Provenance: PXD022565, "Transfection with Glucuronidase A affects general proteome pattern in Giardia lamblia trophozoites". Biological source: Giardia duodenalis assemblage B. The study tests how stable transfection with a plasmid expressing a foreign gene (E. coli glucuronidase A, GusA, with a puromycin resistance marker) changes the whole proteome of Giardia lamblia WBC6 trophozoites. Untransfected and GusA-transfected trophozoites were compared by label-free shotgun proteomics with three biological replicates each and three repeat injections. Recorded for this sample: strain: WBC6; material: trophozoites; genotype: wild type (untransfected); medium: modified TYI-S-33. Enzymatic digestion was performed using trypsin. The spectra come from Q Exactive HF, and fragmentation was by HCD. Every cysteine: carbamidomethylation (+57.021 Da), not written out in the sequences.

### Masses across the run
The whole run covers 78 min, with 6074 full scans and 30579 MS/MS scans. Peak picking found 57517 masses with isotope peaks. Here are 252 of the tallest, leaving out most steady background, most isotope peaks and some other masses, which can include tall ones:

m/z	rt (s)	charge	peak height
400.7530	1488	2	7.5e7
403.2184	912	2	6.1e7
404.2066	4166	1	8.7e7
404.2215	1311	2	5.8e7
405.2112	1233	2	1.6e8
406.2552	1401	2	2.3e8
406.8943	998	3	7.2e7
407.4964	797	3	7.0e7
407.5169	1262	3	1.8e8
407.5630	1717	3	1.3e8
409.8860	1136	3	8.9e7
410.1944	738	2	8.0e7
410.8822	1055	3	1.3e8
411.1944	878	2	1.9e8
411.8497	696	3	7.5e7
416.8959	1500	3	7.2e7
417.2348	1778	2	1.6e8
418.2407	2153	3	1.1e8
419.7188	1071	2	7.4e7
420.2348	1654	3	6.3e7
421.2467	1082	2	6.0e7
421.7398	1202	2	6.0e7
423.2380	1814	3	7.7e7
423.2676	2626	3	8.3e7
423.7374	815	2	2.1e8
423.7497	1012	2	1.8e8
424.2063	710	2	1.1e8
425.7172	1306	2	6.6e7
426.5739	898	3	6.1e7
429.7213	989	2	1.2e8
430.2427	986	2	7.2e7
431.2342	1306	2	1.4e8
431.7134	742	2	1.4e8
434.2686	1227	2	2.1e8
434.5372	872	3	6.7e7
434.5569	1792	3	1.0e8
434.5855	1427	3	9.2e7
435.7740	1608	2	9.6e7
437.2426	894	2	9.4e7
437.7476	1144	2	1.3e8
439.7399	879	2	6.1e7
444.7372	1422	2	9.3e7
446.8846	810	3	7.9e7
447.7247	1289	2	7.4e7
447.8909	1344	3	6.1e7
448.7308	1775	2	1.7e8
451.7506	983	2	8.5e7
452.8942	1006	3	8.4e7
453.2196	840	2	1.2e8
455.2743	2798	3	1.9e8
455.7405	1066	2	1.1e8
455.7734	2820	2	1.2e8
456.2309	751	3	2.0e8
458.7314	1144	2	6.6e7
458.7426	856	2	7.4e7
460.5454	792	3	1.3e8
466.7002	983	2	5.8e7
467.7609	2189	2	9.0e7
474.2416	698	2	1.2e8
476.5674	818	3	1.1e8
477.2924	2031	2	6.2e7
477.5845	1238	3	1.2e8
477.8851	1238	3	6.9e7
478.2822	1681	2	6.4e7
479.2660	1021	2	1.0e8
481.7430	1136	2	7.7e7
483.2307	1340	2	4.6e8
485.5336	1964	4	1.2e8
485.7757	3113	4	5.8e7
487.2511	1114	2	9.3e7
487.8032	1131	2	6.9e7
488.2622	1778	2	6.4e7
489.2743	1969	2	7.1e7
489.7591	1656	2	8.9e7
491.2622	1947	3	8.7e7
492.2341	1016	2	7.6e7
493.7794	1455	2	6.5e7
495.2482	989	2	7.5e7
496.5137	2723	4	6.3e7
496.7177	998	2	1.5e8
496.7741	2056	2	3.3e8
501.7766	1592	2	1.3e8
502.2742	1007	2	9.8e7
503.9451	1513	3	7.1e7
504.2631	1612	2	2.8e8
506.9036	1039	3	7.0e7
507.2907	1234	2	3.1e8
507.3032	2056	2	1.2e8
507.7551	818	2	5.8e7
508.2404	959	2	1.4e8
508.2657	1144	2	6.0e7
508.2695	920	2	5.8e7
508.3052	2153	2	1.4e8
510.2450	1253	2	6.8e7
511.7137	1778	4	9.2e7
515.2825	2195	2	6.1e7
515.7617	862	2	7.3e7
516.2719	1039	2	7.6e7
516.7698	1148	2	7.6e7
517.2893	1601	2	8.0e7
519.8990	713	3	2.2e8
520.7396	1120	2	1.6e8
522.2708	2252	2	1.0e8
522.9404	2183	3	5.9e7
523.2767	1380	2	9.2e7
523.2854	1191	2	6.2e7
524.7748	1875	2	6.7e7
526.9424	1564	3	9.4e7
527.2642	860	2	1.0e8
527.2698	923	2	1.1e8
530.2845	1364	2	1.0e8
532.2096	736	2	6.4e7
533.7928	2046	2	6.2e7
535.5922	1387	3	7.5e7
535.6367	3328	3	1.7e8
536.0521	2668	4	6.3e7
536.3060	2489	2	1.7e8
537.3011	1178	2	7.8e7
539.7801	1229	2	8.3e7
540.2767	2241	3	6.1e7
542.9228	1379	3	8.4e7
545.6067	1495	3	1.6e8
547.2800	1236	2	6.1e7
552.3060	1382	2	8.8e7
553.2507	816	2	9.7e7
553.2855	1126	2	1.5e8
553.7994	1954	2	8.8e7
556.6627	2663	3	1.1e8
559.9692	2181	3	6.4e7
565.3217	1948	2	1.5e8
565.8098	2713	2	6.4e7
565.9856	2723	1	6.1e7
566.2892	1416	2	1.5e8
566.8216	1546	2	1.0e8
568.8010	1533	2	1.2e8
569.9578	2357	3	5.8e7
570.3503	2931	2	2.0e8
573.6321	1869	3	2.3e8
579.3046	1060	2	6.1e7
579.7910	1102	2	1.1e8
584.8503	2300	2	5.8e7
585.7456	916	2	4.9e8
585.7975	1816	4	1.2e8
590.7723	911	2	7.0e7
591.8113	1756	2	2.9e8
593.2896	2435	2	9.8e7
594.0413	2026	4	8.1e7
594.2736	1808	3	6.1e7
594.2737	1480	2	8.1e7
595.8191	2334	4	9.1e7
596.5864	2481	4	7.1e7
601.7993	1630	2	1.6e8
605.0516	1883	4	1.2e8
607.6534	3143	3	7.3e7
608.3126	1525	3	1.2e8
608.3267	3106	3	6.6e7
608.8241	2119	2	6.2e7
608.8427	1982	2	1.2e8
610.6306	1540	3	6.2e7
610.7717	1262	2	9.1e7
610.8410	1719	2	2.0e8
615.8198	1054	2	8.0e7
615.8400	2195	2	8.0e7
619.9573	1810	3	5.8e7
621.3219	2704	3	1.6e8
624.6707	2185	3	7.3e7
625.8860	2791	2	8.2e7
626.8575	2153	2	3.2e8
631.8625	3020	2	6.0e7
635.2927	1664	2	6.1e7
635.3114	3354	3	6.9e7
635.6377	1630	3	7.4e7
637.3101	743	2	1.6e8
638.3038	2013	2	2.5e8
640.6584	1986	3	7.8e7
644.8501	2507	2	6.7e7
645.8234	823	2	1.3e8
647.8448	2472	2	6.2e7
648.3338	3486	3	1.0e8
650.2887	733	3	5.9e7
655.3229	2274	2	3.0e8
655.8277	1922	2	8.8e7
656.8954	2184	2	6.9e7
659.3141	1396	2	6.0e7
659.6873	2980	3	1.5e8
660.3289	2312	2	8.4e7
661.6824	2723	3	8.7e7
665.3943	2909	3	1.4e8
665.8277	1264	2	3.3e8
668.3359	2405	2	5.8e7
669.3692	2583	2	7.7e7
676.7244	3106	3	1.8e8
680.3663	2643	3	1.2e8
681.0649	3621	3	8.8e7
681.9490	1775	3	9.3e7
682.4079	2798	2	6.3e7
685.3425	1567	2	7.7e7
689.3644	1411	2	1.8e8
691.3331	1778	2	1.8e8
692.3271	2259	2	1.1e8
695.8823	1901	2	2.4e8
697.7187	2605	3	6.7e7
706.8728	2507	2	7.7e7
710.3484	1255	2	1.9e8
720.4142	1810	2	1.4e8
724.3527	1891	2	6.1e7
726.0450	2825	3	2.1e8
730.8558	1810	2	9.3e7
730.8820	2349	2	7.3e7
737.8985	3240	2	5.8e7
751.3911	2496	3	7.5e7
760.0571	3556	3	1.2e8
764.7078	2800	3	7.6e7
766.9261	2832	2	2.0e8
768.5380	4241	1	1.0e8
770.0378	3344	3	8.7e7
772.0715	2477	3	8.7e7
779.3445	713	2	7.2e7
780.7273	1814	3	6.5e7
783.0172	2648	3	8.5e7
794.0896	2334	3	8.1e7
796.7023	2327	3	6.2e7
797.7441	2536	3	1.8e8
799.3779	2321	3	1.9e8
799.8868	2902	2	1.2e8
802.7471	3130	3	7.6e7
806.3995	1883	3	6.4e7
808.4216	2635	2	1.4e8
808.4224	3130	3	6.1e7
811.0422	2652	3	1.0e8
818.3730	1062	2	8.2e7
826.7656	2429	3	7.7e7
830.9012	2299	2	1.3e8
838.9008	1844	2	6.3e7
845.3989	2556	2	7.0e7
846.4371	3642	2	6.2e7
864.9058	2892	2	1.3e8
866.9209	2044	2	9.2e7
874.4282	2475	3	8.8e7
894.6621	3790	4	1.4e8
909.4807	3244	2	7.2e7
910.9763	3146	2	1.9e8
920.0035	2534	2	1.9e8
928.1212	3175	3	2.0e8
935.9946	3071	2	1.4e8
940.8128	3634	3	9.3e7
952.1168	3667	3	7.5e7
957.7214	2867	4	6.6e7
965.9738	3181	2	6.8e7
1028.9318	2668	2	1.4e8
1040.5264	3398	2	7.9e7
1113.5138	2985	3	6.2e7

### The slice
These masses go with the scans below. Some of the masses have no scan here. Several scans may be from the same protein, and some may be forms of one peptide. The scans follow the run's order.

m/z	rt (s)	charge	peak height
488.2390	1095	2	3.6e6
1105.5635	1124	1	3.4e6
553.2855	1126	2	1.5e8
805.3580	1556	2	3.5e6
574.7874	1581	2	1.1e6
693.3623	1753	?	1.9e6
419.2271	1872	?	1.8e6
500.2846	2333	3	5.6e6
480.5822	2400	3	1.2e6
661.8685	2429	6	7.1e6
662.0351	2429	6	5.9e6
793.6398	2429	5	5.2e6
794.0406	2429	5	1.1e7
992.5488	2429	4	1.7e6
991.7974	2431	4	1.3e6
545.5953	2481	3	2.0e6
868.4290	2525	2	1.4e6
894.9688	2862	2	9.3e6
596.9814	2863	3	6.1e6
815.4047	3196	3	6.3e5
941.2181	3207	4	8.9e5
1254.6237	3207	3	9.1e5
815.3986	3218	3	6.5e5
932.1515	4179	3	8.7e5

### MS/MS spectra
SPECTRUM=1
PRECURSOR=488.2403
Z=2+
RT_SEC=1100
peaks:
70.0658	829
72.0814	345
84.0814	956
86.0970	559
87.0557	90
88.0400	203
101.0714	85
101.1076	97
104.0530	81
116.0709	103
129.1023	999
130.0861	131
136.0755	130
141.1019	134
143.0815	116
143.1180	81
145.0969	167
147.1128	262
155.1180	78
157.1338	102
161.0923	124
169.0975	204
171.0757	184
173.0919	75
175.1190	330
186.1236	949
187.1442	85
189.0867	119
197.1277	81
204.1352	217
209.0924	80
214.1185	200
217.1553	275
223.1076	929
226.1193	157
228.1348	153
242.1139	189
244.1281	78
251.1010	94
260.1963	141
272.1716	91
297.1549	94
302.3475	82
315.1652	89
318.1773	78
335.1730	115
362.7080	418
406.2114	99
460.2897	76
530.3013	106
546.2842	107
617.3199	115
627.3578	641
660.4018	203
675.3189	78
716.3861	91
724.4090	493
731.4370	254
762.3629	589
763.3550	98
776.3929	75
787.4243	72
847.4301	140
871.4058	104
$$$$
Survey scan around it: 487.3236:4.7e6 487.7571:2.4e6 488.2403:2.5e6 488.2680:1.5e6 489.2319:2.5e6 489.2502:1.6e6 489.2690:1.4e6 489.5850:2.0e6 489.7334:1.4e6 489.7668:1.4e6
Ranked matches:
* NVSEELER: high
Annotated peaks:
- immonium V, 72.0814
- immonium L/I, 86.0970
- a1, 87.0557
- y1, 175.1190
- a2, 186.1236
- b2, 214.1185
- y4, 546.2842
- y6, 762.3629
Looks chimeric with: KADALAAMGK (2+), giving y1 147.1128, y2 204.1352, b3 315.1652, y3 335.1730, y4 406.2114, y8 776.3929, y9 847.4301

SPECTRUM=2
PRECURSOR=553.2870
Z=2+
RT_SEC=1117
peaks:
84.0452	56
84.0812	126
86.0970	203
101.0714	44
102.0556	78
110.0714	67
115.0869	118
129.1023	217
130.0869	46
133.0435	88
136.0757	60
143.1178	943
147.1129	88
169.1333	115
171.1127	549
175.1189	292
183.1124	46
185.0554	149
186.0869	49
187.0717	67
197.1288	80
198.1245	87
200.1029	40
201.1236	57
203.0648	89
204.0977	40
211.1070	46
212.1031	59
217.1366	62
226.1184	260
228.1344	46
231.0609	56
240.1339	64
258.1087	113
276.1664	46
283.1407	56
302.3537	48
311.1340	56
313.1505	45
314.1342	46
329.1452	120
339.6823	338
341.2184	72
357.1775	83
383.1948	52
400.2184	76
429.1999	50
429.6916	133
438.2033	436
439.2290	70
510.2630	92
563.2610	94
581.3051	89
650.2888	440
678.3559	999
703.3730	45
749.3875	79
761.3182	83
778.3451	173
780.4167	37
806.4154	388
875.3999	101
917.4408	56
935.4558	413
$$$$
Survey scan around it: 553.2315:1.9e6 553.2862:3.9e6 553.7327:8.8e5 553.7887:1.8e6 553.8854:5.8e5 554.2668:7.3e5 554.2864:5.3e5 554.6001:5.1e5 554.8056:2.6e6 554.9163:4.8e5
Ranked matches:
* AVEGAPAAYTR: very high
Annotated peaks:
- immonium E-H2O, 84.0452
- immonium E, 102.0556
- immonium Y, 136.0757
- a2, 143.1178
- b2, 171.1127
- y1, 175.1189
- int. EG, 187.0717
- int. GAP, 226.1184
- int. APA, 240.1339
- int. EGA, 258.1087
- y2, 276.1664
- y6++, 339.6823
- b4, 357.1775
- y3, 439.2290
- y4, 510.2630
- y5, 581.3051
- y6, 678.3559
- y7, 749.3875
- y8, 806.4154
- y9-H2O, 917.4408
- y9, 935.4558

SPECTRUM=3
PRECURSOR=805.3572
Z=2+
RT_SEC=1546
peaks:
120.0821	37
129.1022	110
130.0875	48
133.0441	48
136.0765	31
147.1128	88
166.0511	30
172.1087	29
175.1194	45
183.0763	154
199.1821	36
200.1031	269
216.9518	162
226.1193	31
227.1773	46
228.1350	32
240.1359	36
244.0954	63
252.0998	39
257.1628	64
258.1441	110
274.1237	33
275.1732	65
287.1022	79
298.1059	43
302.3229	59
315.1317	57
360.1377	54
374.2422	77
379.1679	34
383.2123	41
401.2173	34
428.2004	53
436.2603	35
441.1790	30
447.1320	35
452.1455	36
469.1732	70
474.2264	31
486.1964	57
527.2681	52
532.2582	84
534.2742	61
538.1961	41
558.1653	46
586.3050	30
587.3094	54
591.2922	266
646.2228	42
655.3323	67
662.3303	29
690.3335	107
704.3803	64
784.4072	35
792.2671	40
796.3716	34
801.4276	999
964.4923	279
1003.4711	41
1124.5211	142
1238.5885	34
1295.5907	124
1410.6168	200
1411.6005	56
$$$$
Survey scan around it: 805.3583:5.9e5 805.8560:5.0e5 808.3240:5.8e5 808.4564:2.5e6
Ranked matches:
* AQDGNCYPLGCVQK: very high
Annotated peaks:
- y1-H2O, 129.1022
- y1-NH3, 130.0875
- immonium C(cam), 133.0441
- immonium Y, 136.0765
- y1, 147.1128
- a2, 172.1087
- b2-NH3, 183.0763
- b2, 200.1031
- int. VQ, 228.1350
- int. QD, 244.0954
- y2-H2O, 257.1628
- y2-NH3, 258.1441
- y2, 275.1732
- b3-NH3, 298.1059
- b3, 315.1317
- y3, 374.2422
- y7++, 401.2173
- int. PLGC, 428.2004
- int. DGNC, 447.1320
- b5-NH3, 469.1732
- b5, 486.1964
- int. PLGCV, 527.2681
- y4, 534.2742
- y5, 591.2922
- b6, 646.2228
- y6, 704.3803
- y7-NH3, 784.4072
- b7-NH3, 792.2671
- y7, 801.4276
- y8, 964.4923
- y9, 1124.5211
- y10, 1238.5885
- y11, 1295.5907
- y12, 1410.6168

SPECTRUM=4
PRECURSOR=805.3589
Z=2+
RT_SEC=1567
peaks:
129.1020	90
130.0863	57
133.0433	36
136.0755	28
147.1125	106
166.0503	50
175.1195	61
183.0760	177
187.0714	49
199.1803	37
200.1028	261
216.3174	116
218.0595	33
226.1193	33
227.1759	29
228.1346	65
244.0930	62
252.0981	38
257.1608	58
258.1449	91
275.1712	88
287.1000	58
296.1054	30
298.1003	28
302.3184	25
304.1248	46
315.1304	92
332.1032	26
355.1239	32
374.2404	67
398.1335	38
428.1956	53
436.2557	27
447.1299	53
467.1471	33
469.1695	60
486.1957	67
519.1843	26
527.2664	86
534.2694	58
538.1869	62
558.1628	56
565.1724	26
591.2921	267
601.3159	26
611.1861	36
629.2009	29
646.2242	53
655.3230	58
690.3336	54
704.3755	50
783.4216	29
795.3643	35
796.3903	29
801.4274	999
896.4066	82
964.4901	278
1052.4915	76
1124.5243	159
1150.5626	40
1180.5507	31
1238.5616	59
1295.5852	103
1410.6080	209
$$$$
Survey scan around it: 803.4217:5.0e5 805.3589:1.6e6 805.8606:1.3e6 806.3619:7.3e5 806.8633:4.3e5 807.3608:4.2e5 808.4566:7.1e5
Same precursor as scan 3 and at about the same time. Recurring here: that scan's y5, y6, y7, y8, y9, y10, y11 and y12.
Ranked matches:
* AQDGNCYPLGCVQK: very high
Annotated peaks:
- y1-H2O, 129.1020
- y1-NH3, 130.0863
- immonium C(cam), 133.0433
- immonium Y, 136.0755
- y1, 147.1125
- b2-NH3, 183.0760
- b2, 200.1028
- int. GC, 218.0595
- int. VQ, 228.1346
- int. QD, 244.0930
- y2-H2O, 257.1608
- y2-NH3, 258.1449
- y2, 275.1712
- int. DGN, 287.1000
- b3-NH3, 298.1003
- b3, 315.1304
- int. GNC, 332.1032
- b4-NH3, 355.1239
- y3, 374.2404
- int. PLGC, 428.1956
- int. DGNC, 447.1299
- b5-NH3, 469.1695
- b5, 486.1957
- int. PLGCV, 527.2664
- y4, 534.2694
- y5, 591.2921
- b6-NH3, 629.2009
- b6, 646.2242
- int. PLGCVQ, 655.3230
- y6, 704.3755
- y7, 801.4274
- y8, 964.4901
- y9, 1124.5243
- y10, 1238.5616
- y11, 1295.5852
- y12, 1410.6080

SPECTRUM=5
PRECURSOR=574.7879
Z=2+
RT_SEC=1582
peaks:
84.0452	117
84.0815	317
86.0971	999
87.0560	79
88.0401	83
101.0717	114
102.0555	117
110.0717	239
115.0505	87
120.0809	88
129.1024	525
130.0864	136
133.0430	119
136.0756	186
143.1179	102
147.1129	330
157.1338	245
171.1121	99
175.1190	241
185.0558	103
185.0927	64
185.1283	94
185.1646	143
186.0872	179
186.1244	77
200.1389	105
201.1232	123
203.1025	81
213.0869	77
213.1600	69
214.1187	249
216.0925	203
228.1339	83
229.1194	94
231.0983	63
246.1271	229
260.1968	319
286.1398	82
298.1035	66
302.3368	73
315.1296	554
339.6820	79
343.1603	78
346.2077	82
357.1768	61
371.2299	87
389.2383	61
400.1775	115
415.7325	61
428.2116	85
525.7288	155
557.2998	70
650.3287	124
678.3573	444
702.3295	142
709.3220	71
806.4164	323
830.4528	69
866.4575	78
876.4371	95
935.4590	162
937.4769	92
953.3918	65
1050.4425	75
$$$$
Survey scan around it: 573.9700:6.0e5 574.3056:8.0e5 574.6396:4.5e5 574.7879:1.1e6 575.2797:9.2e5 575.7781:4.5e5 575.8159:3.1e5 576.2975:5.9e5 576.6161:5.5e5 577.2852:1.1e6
Relative to scan 2, the neutral mass is about 43.00 Da heavier. Recurring here: scan 2's y1, y6, y6++, y8 and y9. Moved by the same mass: that scan's b2 to 214.1187.
Ranked matches:
* (+43.01)-AVEGAPAAYTR: high
Annotated peaks:
- immonium E-H2O, 84.0452
- a1, 87.0560
- immonium E, 102.0555
- b1, 115.0505
- immonium Y, 136.0756
- y1, 175.1190
- a2, 186.1244
- b2, 214.1187
- int. VEG, 286.1398
- y6++, 339.6820
- b3, 343.1603
- int. VEGA, 357.1768
- y6, 678.3573
- y8, 806.4164
- y9, 935.4590

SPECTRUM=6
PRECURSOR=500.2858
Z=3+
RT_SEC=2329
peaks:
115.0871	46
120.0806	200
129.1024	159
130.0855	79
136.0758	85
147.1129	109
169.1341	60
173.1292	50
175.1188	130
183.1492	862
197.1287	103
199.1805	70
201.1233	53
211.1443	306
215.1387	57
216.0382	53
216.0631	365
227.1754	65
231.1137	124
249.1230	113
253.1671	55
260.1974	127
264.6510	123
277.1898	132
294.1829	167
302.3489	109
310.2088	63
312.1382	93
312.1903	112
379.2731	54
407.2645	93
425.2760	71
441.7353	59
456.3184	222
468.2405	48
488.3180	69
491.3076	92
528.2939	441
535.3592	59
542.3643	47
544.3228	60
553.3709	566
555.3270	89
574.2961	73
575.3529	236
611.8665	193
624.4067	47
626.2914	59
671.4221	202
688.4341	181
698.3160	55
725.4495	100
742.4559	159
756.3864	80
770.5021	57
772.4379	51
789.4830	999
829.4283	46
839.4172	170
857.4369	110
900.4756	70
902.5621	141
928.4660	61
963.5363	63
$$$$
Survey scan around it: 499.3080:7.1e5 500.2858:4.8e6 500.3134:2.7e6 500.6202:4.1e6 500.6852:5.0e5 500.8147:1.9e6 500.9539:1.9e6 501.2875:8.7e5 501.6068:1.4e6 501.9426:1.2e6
Ranked matches:
* EFLRPMTAPPVLK: very high
Annotated peaks:
- immonium F, 120.0806
- y1-H2O, 129.1024
- y1-NH3, 130.0855
- y1, 147.1129
- a2, 249.1230
- y2, 260.1974
- b4-H2O++, 264.6510
- y5++, 277.1898
- int. PPV, 294.1829
- int. PPVL, 407.2645
- y4, 456.3184
- b4-H2O, 528.2939
- y5, 553.3709
- y10++, 555.3270
- y11++, 611.8665
- y6, 624.4067
- y7, 725.4495
- b6-H2O, 756.3864
- b7-H2O, 857.4369
- b8-H2O, 928.4660
Looks chimeric with: PITISTVLR (2+), giving y1 175.1188, b2 211.1443, b3 312.1903, b4 425.2760, y4 488.3180, y5 575.3529, y6 688.4341, y7 789.4830, y8 902.5621

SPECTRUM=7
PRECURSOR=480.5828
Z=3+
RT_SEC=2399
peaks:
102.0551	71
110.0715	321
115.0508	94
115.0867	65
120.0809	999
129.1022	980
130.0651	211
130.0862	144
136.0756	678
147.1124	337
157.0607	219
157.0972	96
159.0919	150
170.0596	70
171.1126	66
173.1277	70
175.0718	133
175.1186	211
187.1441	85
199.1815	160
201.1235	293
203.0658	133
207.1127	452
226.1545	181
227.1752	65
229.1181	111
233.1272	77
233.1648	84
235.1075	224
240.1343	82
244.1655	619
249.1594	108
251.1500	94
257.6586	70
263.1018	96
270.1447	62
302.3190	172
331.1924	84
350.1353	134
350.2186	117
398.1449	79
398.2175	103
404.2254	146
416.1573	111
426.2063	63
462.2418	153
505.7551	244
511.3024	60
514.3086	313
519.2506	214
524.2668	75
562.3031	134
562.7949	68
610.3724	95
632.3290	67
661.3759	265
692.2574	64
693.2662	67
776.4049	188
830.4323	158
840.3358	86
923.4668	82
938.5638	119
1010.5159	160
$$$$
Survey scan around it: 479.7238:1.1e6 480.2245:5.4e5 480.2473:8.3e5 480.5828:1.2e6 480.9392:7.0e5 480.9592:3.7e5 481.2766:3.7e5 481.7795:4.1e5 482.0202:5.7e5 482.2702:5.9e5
Ranked matches:
* SDILSFDFPNKR at M+1: very high
Annotated peaks:
- immonium F, 120.0809
- a2, 175.0718
- y1, 175.1186
- b2, 203.0658
- y4++, 257.6586
- y5++, 331.1924
- int. SFD, 350.1353
- y7++, 462.2418
- y8++, 505.7551
- y4, 514.3086
- y9++, 562.3031
- y5, 661.3759
- y6, 776.4049
- y7, 923.4668

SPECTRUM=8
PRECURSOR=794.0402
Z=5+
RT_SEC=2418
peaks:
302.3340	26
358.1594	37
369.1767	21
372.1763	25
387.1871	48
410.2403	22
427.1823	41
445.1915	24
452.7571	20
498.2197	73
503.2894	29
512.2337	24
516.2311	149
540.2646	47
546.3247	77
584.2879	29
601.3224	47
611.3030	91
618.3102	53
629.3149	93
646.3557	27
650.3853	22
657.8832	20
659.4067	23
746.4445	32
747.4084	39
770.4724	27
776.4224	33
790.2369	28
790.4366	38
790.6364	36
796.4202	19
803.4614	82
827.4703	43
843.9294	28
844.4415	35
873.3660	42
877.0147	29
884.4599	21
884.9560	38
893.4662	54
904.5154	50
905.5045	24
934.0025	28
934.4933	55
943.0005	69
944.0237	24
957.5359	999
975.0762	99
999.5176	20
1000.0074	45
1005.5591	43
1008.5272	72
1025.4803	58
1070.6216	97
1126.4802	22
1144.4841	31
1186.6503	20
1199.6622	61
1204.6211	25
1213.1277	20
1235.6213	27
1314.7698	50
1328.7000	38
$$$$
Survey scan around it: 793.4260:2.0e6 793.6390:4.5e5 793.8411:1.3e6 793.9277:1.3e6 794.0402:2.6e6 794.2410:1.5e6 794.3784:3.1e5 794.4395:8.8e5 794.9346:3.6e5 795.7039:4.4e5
Ranked matches:
* QAKPEEIQQAIQHQGVVMPVVNPKPVITTGSIAEAKK at M+2: high
Annotated peaks:
- int. EEI, 372.1763
- int. PVVN, 410.2403
- y9++, 452.7571
- y10++, 503.2894
- y5, 546.3247
- y19+++, 650.3853
- y13++, 657.8832
- y6, 659.4067
- y7, 746.4445
- y15++, 770.4724
- p-NH3^5, 790.2369
- p-NH3^5 13C, 790.4366
- p-NH3^5 13C2, 790.6364
- b7, 796.4202
- y8, 803.4614
- y16++, 827.4703
- b15++, 843.9294
- y17++, 877.0147
- b16-H2O++, 884.4599
- b16-NH3++, 884.9560
- b16++, 893.4662
- y9, 904.5154
- b17-H2O++, 934.0025
- b17-NH3++, 934.4933
- b17++, 943.0005
- y19++, 975.0762
- b18-H2O++, 999.5176
- b18-NH3++, 1000.0074
- y10, 1005.5591
- b18++, 1008.5272
- b22-NH3++, 1204.6211
- b22++, 1213.1277
- y13, 1314.7698

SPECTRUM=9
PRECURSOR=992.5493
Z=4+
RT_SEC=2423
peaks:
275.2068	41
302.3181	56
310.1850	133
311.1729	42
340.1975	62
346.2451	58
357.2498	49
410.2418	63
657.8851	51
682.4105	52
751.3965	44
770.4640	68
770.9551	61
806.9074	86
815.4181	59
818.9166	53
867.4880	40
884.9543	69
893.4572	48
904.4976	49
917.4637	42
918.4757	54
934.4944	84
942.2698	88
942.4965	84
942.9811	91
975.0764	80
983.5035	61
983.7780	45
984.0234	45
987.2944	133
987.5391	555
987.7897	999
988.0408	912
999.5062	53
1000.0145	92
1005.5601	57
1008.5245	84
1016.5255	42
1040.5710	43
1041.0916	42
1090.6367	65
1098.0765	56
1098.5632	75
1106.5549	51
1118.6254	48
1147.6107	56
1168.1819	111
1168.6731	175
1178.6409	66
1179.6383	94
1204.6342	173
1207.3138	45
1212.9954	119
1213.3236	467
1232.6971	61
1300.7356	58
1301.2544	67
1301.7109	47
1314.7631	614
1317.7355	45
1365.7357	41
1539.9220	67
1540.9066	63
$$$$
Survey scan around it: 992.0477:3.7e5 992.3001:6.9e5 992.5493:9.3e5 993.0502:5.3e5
Ranked matches:
* QAKPEEIQQAIQHQGVVMPVVNPKPVITTGSIAEAKK at M+3: moderate
* QAKPEEIQQAIQHQGVVMPVVN(+0.98)PKPVITTGSIAEAKK at M+2: very low
Annotated peaks (first sequence):
- y2, 275.2068
- b3-H2O, 310.1850
- b3-NH3, 311.1729
- int. NPK, 340.1975
- y3, 346.2451
- int. PVVN, 410.2418
- y13++, 657.8851
- b13++, 751.3965
- y15++, 770.4640
- b14-NH3++, 806.9074
- b14++, 815.4181
- y25+++, 867.4880
- b16-NH3++, 884.9543
- b16++, 893.4572
- y9, 904.4976
- b17-NH3++, 934.4944
- y19++, 975.0764
- p-H2O++++, 987.2944
- p-NH3++++, 987.5391
- p-NH3++++ 13C, 987.7897
- p-NH3++++ 13C2, 988.0408
- b18-H2O++, 999.5062
- b18-NH3++, 1000.0145
- y10, 1005.5601
- b18++, 1008.5245
- b20-NH3++, 1098.0765
- b10-NH3, 1106.5549
- y11, 1118.6254
- b21-NH3++, 1147.6107
- y23++, 1168.1819
- b22-NH3++, 1204.6342
- y34+++, 1212.9954
- y34+++ 13C, 1213.3236
- y25++, 1300.7356
- y13, 1314.7631
- b25-NH3++, 1365.7357
- y15, 1539.9220

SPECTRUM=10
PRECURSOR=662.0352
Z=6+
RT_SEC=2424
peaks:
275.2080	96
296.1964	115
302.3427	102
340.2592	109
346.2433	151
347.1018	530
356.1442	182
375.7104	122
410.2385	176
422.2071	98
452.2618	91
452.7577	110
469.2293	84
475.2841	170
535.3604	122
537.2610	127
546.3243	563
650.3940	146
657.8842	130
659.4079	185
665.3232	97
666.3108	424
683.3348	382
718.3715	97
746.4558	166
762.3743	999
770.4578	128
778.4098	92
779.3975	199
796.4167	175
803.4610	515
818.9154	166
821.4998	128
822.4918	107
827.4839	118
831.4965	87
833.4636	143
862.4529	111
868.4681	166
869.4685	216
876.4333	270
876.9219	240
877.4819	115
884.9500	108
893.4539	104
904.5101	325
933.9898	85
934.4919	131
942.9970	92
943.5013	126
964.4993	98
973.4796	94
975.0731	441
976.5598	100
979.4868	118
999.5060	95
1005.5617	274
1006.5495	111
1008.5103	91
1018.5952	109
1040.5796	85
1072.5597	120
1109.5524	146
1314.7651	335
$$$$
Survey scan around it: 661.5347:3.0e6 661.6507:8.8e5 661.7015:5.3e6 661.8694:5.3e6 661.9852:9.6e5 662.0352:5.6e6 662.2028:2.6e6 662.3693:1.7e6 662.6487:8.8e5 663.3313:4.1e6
Ranked matches:
* QAKPEEIQQAIQHQGVVMPVVNPKPVITTGSIAEAKK at M+3: high
Annotated peaks:
- y2, 275.2080
- int. PVV, 296.1964
- y3, 346.2433
- int. PEE, 356.1442
- int. PVVN, 410.2385
- y9++, 452.7577
- int. PEEI, 469.2293
- y4, 475.2841
- int. PKPVI, 535.3604
- b5-NH3, 537.2610
- y5, 546.3243
- y19+++, 650.3940
- y13++, 657.8842
- y6, 659.4079
- b6-H2O, 665.3232
- b6-NH3, 666.3108
- b6, 683.3348
- y15++, 770.4578
- b7-H2O, 778.4098
- b7-NH3, 779.3975
- b7, 796.4167
- y8, 803.4610
- y16++, 827.4839
- b16-NH3++, 884.9500
- b16++, 893.4539
- y9, 904.5101
- b17-H2O++, 933.9898
- b17-NH3++, 934.4919
- b17++, 942.9970
- b17++ 13C, 943.5013
- y19++, 975.0731
- b18-H2O++, 999.5060
- y10, 1005.5617
- b18++, 1008.5103
- y20++, 1040.5796
- y13, 1314.7651

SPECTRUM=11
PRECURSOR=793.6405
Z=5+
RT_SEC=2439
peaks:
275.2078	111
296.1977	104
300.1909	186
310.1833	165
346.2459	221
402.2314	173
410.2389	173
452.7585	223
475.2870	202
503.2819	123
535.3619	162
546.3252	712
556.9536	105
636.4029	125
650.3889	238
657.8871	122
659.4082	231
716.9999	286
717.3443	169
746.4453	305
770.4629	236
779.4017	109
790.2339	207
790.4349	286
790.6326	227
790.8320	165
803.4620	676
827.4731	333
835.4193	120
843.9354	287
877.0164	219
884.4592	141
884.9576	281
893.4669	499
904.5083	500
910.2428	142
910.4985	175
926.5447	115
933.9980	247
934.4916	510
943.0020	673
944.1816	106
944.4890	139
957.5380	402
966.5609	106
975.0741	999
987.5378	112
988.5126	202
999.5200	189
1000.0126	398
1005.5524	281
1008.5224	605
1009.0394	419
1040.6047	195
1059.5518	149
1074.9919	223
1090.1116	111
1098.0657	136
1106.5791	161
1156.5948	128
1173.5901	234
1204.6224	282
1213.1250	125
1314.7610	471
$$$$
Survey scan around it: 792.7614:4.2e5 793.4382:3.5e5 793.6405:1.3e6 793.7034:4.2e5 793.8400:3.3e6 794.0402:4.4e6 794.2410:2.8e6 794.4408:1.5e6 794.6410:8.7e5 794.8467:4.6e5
Ranked matches:
* QAKPEEIQQAIQHQGVVMPVVNPKPVITTGSIAEAKK: very high
Annotated peaks:
- y2, 275.2078
- int. PVV, 296.1977
- b3-H2O, 310.1833
- y3, 346.2459
- y8++, 402.2314
- int. PVVN, 410.2389
- y9++, 452.7585
- y4, 475.2870
- y10++, 503.2819
- int. PKPVI, 535.3619
- y5, 546.3252
- y19+++, 650.3889
- y13++, 657.8871
- y6, 659.4082
- y7, 746.4453
- y15++, 770.4629
- b7-NH3, 779.4017
- p-NH3^5, 790.2339
- p-NH3^5 13C, 790.4349
- p-NH3^5 13C2, 790.6326
- p-NH3^5 13C3, 790.8320
- y8, 803.4620
- y16++, 827.4731
- b15-NH3++, 835.4193
- b15++, 843.9354
- y17++, 877.0164
- b16-H2O++, 884.4592
- b16-NH3++, 884.9576
- b16++, 893.4669
- y9, 904.5083
- y18++, 926.5447
- b17-H2O++, 933.9980
- b17-NH3++, 934.4916
- b17++, 943.0020
- y19-NH3++, 966.5609
- y19++, 975.0741
- y10-H2O, 987.5378
- b18-H2O++, 999.5200
- b18-NH3++, 1000.0126
- y10, 1005.5524
- b18++, 1008.5224
- y20++, 1040.6047
- b20-NH3++, 1098.0657
- b20++, 1106.5791
- b22-NH3++, 1204.6224
- b22++, 1213.1250
- y13, 1314.7610

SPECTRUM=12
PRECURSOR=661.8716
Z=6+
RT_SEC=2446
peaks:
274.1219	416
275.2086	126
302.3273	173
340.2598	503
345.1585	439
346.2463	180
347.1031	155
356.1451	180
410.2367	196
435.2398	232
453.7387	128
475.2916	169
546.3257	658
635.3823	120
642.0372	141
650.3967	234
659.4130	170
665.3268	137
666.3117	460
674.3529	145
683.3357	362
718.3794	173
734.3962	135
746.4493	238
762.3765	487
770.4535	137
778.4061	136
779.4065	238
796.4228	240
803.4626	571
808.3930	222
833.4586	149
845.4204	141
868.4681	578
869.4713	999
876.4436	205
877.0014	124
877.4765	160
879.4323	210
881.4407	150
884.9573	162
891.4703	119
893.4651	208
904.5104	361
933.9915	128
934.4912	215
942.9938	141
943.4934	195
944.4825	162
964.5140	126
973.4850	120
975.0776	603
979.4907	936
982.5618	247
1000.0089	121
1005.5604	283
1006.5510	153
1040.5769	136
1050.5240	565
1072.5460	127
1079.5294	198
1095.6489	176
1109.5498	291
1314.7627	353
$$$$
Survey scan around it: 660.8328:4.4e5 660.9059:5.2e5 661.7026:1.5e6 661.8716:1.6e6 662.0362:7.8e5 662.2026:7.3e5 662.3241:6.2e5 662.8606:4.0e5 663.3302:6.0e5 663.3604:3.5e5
Ranked matches:
* QAKPEEIQQAIQHQGVVMPVVNPKPVITTGSIAEAKK at M+2: high
Annotated peaks:
- y2, 275.2086
- y3, 346.2463
- int. PEE, 356.1451
- b8-H2O++, 453.7387
- y4, 475.2916
- y5, 546.3257
- y19+++, 650.3967
- y6, 659.4130
- b6-H2O, 665.3268
- b6-NH3, 666.3117
- b12-NH3++, 674.3529
- b6, 683.3357
- y7, 746.4493
- y15++, 770.4535
- b7-H2O, 778.4061
- b7-NH3, 779.4065
- b7, 796.4228
- y8, 803.4626
- b16-NH3++, 884.9573
- b16++, 893.4651
- y9, 904.5104
- b17-H2O++, 933.9915
- b17-NH3++, 934.4912
- b17++, 942.9938
- b17++ 13C, 943.4934
- y19++, 975.0776
- b18-NH3++, 1000.0089
- y10, 1005.5604
- y13, 1314.7627

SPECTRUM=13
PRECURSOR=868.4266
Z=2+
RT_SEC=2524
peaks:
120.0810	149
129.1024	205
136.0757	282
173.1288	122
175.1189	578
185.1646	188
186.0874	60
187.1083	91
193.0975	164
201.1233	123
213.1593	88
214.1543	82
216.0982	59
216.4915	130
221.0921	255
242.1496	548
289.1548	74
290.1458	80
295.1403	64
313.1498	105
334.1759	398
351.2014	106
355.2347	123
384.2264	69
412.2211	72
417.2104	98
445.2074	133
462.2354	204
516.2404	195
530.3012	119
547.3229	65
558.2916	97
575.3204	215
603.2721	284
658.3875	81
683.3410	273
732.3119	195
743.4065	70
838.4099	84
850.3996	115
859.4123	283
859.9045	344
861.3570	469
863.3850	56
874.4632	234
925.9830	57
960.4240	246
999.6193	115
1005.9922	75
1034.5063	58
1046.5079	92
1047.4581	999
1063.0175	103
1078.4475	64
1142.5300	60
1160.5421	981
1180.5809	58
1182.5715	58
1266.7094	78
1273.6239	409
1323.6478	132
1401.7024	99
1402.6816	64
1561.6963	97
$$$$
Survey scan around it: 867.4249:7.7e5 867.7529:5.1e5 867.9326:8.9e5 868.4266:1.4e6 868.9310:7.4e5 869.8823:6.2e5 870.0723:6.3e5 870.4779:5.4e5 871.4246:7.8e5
Ranked matches:
* GYLQIISVEESPEDR at M+1: high
Annotated peaks:
- immonium Y, 136.0757
- int. IS-CO, 173.1288
- y1, 175.1189
- int. SV, 187.1083
- a2, 193.0975
- int. IS, 201.1233
- int. LQ-CO, 214.1543
- b2, 221.0921
- int. LQ, 242.1496
- y2, 290.1458
- b3, 334.1759
- int. LQI, 355.2347
- b4-NH3, 445.2074
- b4, 462.2354
- y4, 516.2404
- a5, 547.3229
- b5-NH3, 558.2916
- b5, 575.3204
- y5, 603.2721
- y6, 732.3119
- p-NH3++, 859.4123
- y7, 861.3570
- y8, 960.4240
- y9, 1047.4581
- y10-H2O, 1142.5300
- y10, 1160.5421
- y11, 1273.6239

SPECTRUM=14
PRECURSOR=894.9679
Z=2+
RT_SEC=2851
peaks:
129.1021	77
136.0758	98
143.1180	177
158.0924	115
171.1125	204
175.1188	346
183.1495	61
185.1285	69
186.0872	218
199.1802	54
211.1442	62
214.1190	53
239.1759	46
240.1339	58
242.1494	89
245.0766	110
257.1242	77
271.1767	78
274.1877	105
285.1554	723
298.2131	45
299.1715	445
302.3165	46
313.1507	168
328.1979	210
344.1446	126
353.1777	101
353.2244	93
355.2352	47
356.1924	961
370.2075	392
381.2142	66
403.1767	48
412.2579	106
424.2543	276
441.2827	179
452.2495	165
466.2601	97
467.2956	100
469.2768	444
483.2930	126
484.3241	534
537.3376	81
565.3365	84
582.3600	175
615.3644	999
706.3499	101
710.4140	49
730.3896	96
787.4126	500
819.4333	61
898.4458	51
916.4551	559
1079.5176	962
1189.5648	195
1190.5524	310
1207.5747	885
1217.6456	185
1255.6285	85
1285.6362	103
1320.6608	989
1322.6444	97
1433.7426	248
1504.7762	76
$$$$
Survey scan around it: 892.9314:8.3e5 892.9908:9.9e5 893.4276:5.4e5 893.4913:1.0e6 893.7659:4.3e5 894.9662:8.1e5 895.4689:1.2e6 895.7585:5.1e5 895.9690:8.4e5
Ranked matches:
* AVNALLQYEGDMPIVR: very high
Annotated peaks:
- immonium Y, 136.0758
- a2, 143.1180
- y1-NH3, 158.0924
- b2, 171.1125
- y1, 175.1188
- int. PI-CO, 183.1495
- int. AL, 185.1285
- int. NA, 186.0872
- int. PI, 211.1442
- int. VN, 214.1190
- int. LQ, 242.1494
- y2, 274.1877
- b3, 285.1554
- int. ALL, 298.2131
- int. NAL, 299.1715
- a4, 328.1979
- int. LLQ, 355.2352
- b4, 356.1924
- int. NALL, 412.2579
- a5, 441.2827
- b5-NH3, 452.2495
- y4-NH3, 467.2956
- b5, 469.2768
- y4, 484.3241
- b6-NH3, 565.3365
- b6, 582.3600
- y5, 615.3644
- b7, 710.4140
- y6, 730.3896
- y7, 787.4126
- y8-H2O, 898.4458
- y8, 916.4551
- y9, 1079.5176
- y10-H2O, 1189.5648
- y10-NH3, 1190.5524
- y10, 1207.5747
- y11, 1320.6608
- y12, 1433.7426
- y13, 1504.7762

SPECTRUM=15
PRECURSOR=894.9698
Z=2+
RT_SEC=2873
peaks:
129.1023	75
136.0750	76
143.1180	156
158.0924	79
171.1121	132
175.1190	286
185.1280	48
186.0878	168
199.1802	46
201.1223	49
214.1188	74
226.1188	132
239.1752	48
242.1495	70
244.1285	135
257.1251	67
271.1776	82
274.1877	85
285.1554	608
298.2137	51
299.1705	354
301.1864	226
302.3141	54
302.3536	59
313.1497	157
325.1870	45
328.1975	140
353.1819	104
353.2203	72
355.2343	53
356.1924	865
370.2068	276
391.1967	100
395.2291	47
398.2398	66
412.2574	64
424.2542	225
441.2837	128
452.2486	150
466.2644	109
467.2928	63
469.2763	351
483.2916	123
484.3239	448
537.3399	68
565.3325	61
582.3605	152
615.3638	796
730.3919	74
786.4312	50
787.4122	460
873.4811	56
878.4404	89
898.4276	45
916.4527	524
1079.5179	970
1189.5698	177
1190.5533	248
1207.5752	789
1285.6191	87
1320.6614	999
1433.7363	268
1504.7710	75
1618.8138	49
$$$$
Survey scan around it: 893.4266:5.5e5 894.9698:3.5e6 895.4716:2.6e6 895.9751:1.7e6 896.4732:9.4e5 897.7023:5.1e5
Same precursor as scan 14 and at about the same time. The peaks in common include scan 14's y6, y7, y8, y9, y10, y11, y12 and y13.
Ranked matches:
* AVNALLQYEGDMPIVR: very high
Annotated peaks:
- immonium Y, 136.0750
- a2, 143.1180
- y1-NH3, 158.0924
- b2, 171.1121
- y1, 175.1190
- int. AL, 185.1280
- int. NA, 186.0878
- int. VN, 214.1188
- int. LQ, 242.1495
- y2, 274.1877
- b3, 285.1554
- int. ALL, 298.2137
- int. NAL, 299.1705
- a4, 328.1975
- int. LLQ, 355.2343
- b4, 356.1924
- int. VNAL, 398.2398
- int. NALL, 412.2574
- a5, 441.2837
- b5-NH3, 452.2486
- y4-NH3, 467.2928
- b5, 469.2763
- y4, 484.3239
- b6-NH3, 565.3325
- b6, 582.3605
- y5, 615.3638
- y6, 730.3919
- y7, 787.4122
- b8, 873.4811
- y8, 916.4527
- y9, 1079.5179
- y10-H2O, 1189.5698
- y10-NH3, 1190.5533
- y10, 1207.5752
- y11, 1320.6614
- y12, 1433.7363
- y13, 1504.7710
- y14, 1618.8138

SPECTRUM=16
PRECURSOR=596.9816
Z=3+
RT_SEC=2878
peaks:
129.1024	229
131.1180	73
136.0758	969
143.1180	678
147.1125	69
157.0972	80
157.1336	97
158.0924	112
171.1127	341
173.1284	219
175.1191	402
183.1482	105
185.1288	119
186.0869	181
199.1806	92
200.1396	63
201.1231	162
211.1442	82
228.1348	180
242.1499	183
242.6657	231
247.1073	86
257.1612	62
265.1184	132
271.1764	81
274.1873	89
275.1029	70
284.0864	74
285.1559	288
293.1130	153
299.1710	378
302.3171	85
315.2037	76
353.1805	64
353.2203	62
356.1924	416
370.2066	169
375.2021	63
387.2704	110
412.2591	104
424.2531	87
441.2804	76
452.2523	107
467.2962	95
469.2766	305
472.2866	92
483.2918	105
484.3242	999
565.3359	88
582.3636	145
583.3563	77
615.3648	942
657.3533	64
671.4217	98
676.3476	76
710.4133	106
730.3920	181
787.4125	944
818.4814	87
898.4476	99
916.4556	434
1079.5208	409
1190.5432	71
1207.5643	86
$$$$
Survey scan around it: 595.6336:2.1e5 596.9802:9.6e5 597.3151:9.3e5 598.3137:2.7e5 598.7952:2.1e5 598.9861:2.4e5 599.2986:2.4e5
The same neutral mass as scan 14, in a different charge state and at about the same time. Shared peaks include scan 14's y1, y2, y4, y5, y6, y7, y8 and y9.
Ranked matches:
* AVNALLQYEGDMPIVR: very high
Annotated peaks:
- immonium Y, 136.0758
- a2, 143.1180
- int. AL-CO, 157.1336
- y1-NH3, 158.0924
- b2, 171.1127
- y1, 175.1191
- int. PI-CO, 183.1482
- int. AL, 185.1288
- int. NA, 186.0869
- int. PI, 211.1442
- int. LQ, 242.1499
- y4++, 242.6657
- a3, 257.1612
- int. YE-CO, 265.1184
- y2, 274.1873
- int. YE-H2O, 275.1029
- b3, 285.1559
- int. YE, 293.1130
- int. NAL, 299.1710
- b4, 356.1924
- y3, 387.2704
- a5, 441.2804
- b5-NH3, 452.2523
- y4-NH3, 467.2962
- b5, 469.2766
- y4, 484.3242
- b6-NH3, 565.3359
- b6, 582.3636
- y5, 615.3648
- b7, 710.4133
- y6, 730.3920
- y7, 787.4125
- y8-H2O, 898.4476
- y8, 916.4556
- y9, 1079.5208
- y10-NH3, 1190.5432

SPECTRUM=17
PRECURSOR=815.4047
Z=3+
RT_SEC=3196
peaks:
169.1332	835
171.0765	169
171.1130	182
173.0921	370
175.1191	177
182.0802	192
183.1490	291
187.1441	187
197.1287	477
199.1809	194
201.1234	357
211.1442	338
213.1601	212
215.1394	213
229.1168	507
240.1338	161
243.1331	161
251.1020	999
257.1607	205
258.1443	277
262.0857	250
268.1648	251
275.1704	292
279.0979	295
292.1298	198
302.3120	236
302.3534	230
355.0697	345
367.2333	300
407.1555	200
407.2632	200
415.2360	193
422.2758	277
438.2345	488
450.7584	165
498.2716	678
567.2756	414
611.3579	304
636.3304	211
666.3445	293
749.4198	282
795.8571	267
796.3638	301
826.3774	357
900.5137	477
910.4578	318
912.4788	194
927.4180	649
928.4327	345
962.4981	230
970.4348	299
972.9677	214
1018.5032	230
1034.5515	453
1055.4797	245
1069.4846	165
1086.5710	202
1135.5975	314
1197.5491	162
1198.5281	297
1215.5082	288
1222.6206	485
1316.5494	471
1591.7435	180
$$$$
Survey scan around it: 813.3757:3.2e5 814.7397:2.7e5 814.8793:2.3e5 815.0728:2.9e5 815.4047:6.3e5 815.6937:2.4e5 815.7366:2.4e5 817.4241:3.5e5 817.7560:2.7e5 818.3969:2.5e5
Ranked matches:
* LGMPVPLGFTITCQTCVEYQK at M+2: very high
Annotated peaks:
- b2, 171.1130
- y2-H2O, 257.1607
- y2-NH3, 258.1443
- int. PLG, 268.1648
- y2, 275.1704
- int. VPLG, 367.2333
- int. PVPL, 407.2632
- int. PLGF, 415.2360
- y3, 438.2345
- b5, 498.2716
- y4, 567.2756
- int. PVPLGF, 611.3579
- y5, 666.3445
- y6, 826.3774
- y7, 927.4180
- y16++, 972.9677
- y8, 1055.4797
- y9, 1215.5082
- y10, 1316.5494

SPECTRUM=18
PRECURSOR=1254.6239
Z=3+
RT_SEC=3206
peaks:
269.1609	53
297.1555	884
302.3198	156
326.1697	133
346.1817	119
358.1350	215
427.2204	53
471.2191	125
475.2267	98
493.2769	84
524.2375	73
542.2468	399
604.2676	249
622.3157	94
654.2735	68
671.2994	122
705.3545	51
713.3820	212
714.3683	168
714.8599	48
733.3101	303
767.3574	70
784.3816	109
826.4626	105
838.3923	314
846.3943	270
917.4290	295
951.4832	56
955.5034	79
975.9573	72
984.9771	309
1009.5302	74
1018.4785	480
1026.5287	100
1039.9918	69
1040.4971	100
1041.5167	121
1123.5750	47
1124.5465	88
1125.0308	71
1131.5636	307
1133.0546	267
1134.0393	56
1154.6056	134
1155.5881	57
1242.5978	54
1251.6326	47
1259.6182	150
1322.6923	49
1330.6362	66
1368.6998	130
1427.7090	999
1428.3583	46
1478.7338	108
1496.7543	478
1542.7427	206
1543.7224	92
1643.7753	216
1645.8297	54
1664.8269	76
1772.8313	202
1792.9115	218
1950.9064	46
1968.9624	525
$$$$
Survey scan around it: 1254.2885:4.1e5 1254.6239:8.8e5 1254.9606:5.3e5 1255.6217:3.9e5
Ranked matches:
* DNQIAELKELVDGAPAQPVETDPAQLTALEEENGR at M+1: very high
Annotated peaks:
- int. PAQ, 297.1555
- int. PVE, 326.1697
- y3, 346.1817
- b3, 358.1350
- int. PVET, 427.2204
- b4, 471.2191
- y4, 475.2267
- int. PAQPV, 493.2769
- b5-H2O, 524.2375
- int. PVETD, 542.2468
- y5, 604.2676
- int. PAQPVE, 622.3157
- b6-NH3, 654.2735
- b6, 671.2994
- y13-H2O++, 705.3545
- y13++, 714.3683
- y6, 733.3101
- b7-NH3, 767.3574
- b7, 784.3816
- y7, 846.3943
- y8, 917.4290
- y18++, 984.9771
- y9, 1018.4785
- y19-H2O++, 1039.9918
- y19-NH3++, 1040.4971
- b9, 1041.5167
- y21-NH3++, 1124.5465
- y10, 1131.5636
- y21++, 1133.0546
- b10, 1154.6056
- y11-NH3, 1242.5978
- b24++, 1251.6326
- y11, 1259.6182
- b12, 1368.6998
- y13, 1427.7090
- b14-H2O, 1478.7338
- b14, 1496.7543
- y14, 1542.7427
- y15, 1643.7753
- y31++, 1645.8297
- b16, 1664.8269
- y16, 1772.8313
- b17, 1792.9115
- y18, 1968.9624

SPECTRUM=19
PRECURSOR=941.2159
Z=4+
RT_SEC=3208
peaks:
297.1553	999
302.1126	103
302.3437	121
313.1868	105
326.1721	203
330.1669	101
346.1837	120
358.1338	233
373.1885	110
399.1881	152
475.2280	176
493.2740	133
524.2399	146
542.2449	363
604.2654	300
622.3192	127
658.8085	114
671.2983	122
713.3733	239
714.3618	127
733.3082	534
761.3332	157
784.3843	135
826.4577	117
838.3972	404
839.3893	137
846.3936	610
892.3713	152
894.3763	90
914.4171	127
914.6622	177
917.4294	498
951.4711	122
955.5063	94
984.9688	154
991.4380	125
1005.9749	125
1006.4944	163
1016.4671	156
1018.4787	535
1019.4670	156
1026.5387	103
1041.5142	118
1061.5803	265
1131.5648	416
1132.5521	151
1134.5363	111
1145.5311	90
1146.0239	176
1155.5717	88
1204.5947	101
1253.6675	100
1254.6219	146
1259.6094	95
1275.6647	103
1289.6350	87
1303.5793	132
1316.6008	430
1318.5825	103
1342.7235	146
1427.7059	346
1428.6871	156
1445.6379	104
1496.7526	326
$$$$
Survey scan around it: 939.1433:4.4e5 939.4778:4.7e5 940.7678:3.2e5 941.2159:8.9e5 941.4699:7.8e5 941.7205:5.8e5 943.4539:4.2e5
Ranked matches:
* DNQIAELKELVDGAPAQPVETDPAQLTALEEENGR at M+1: high
* DNQIAELKELVDGAPAQ(+0.98)PVETDPAQLTALEEENGR: very low
Annotated peaks (first sequence):
- int. PAQ, 297.1553
- int. QIA, 313.1868
- int. PVE, 326.1721
- int. VET, 330.1669
- y3, 346.1837
- b3, 358.1338
- y4, 475.2280
- int. PAQPV, 493.2740
- b5-H2O, 524.2399
- int. PVETD, 542.2449
- y5, 604.2654
- int. PAQPVE, 622.3192
- b6, 671.2983
- y13++, 714.3618
- y6, 733.3082
- b7, 784.3843
- y7, 846.3936
- y8, 917.4294
- y18++, 984.9688
- y9, 1018.4787
- b9, 1041.5142
- y10, 1131.5648
- b11, 1253.6675
- y11, 1259.6094
- y13, 1427.7059
- b14, 1496.7526

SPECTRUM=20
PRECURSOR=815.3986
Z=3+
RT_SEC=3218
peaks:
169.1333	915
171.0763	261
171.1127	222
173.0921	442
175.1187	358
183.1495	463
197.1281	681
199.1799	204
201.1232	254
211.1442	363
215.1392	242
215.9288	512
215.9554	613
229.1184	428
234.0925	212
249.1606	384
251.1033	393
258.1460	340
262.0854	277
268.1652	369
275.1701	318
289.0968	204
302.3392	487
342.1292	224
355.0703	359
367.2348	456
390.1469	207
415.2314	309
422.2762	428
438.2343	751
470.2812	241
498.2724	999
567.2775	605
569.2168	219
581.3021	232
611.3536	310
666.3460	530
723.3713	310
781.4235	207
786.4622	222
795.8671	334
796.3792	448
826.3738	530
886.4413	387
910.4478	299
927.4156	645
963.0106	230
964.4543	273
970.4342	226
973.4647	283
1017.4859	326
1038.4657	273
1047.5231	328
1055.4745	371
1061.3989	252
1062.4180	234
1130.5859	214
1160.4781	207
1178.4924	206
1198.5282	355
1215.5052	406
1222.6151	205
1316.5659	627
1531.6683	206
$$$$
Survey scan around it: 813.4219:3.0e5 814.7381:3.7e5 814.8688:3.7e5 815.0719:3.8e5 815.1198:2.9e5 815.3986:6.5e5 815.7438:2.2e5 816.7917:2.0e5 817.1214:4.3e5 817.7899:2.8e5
Ranked matches:
* LGMPVPLGFTITCQTCVEYQK at M+2: very high
Annotated peaks:
- b2, 171.1127
- y2-NH3, 258.1460
- int. PLG, 268.1652
- y2, 275.1701
- int. VPLG, 367.2348
- int. PLGF, 415.2314
- y3, 438.2343
- a5, 470.2812
- b5, 498.2724
- y4, 567.2775
- int. PVPLGF, 611.3536
- y5, 666.3460
- y6, 826.3738
- y7, 927.4156
- y16-NH3++, 964.4543
- y8-NH3, 1038.4657
- y8, 1055.4745
- y9, 1215.5052
- y10, 1316.5659

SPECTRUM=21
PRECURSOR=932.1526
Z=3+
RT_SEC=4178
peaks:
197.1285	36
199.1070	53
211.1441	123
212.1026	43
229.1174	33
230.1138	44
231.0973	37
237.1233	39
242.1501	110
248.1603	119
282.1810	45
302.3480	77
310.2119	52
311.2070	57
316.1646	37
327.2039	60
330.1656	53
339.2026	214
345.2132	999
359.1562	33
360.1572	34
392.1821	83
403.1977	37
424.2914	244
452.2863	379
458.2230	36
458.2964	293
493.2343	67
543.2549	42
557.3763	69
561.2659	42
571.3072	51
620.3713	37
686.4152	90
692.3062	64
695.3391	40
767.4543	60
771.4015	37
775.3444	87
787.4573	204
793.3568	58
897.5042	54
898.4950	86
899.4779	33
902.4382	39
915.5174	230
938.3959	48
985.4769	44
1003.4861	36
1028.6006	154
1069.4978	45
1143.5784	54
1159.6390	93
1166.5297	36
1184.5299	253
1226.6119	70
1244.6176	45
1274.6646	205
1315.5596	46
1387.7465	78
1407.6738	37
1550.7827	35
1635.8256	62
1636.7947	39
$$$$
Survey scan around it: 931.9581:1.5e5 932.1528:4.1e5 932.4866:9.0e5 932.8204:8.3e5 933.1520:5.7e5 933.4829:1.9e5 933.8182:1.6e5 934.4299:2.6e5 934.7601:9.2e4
Ranked matches:
* AGLPIPAFSSAMTYLDMIQTEVLPTK: very high
Annotated peaks:
- int. PT, 199.1070
- int. LP, 211.1441
- int. QT-H2O, 212.1026
- int. LD, 229.1174
- int. QT, 230.1138
- int. TE, 231.0973
- b3, 242.1501
- y2, 248.1603
- int. IPA, 282.1810
- int. VLP, 310.2119
- a4, 311.2070
- int. PAF, 316.1646
- y3-H2O, 327.2039
- int. TEV, 330.1656
- b4, 339.2026
- y3, 345.2132
- int. QTE, 359.1562
- int. LDM, 360.1572
- int. YLD, 392.1821
- int. PAFS, 403.1977
- a5, 424.2914
- b5, 452.2863
- int. QTEV, 458.2230
- y4, 458.2964
- int. PAFSSA, 561.2659
- b7, 620.3713
- y6, 686.4152
- b8, 767.4543
- y7, 787.4573
- y8-H2O, 897.5042
- y8-NH3, 898.4950
- y8, 915.5174
- y9, 1028.6006
- b12, 1143.5784
- y10, 1159.6390
- b13-H2O, 1226.6119
- b13, 1244.6176
- y11, 1274.6646
- y12, 1387.7465
- b16, 1635.8256

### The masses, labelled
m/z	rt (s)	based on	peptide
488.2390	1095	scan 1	NVSEELER
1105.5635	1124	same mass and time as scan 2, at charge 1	AVEGAPAAYTR
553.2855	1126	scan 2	AVEGAPAAYTR
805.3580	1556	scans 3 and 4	AQDGNCYPLGCVQK
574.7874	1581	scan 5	(+43.01)-AVEGAPAAYTR
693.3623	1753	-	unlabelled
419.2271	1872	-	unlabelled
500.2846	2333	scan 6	EFLRPMTAPPVLK
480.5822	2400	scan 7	SDILSFDFPNKR at M+1
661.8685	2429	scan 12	QAKPEEIQQAIQHQGVVMPVVNPKPVITTGSIAEAKK at M+2
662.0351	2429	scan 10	QAKPEEIQQAIQHQGVVMPVVNPKPVITTGSIAEAKK at M+3
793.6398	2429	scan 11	QAKPEEIQQAIQHQGVVMPVVNPKPVITTGSIAEAKK
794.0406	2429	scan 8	QAKPEEIQQAIQHQGVVMPVVNPKPVITTGSIAEAKK at M+2
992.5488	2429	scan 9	QAKPEEIQQAIQHQGVVMPVVNPKPVITTGSIAEAKK at M+3 (uncertain)
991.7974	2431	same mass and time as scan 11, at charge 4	QAKPEEIQQAIQHQGVVMPVVNPKPVITTGSIAEAKK
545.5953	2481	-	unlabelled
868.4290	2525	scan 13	GYLQIISVEESPEDR at M+1
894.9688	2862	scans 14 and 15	AVNALLQYEGDMPIVR
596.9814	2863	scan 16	AVNALLQYEGDMPIVR
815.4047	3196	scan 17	LGMPVPLGFTITCQTCVEYQK at M+2
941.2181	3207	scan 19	DNQIAELKELVDGAPAQPVETDPAQLTALEEENGR at M+1
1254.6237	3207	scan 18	DNQIAELKELVDGAPAQPVETDPAQLTALEEENGR at M+1
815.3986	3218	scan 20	LGMPVPLGFTITCQTCVEYQK at M+2
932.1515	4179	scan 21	AGLPIPAFSSAMTYLDMIQTEVLPTK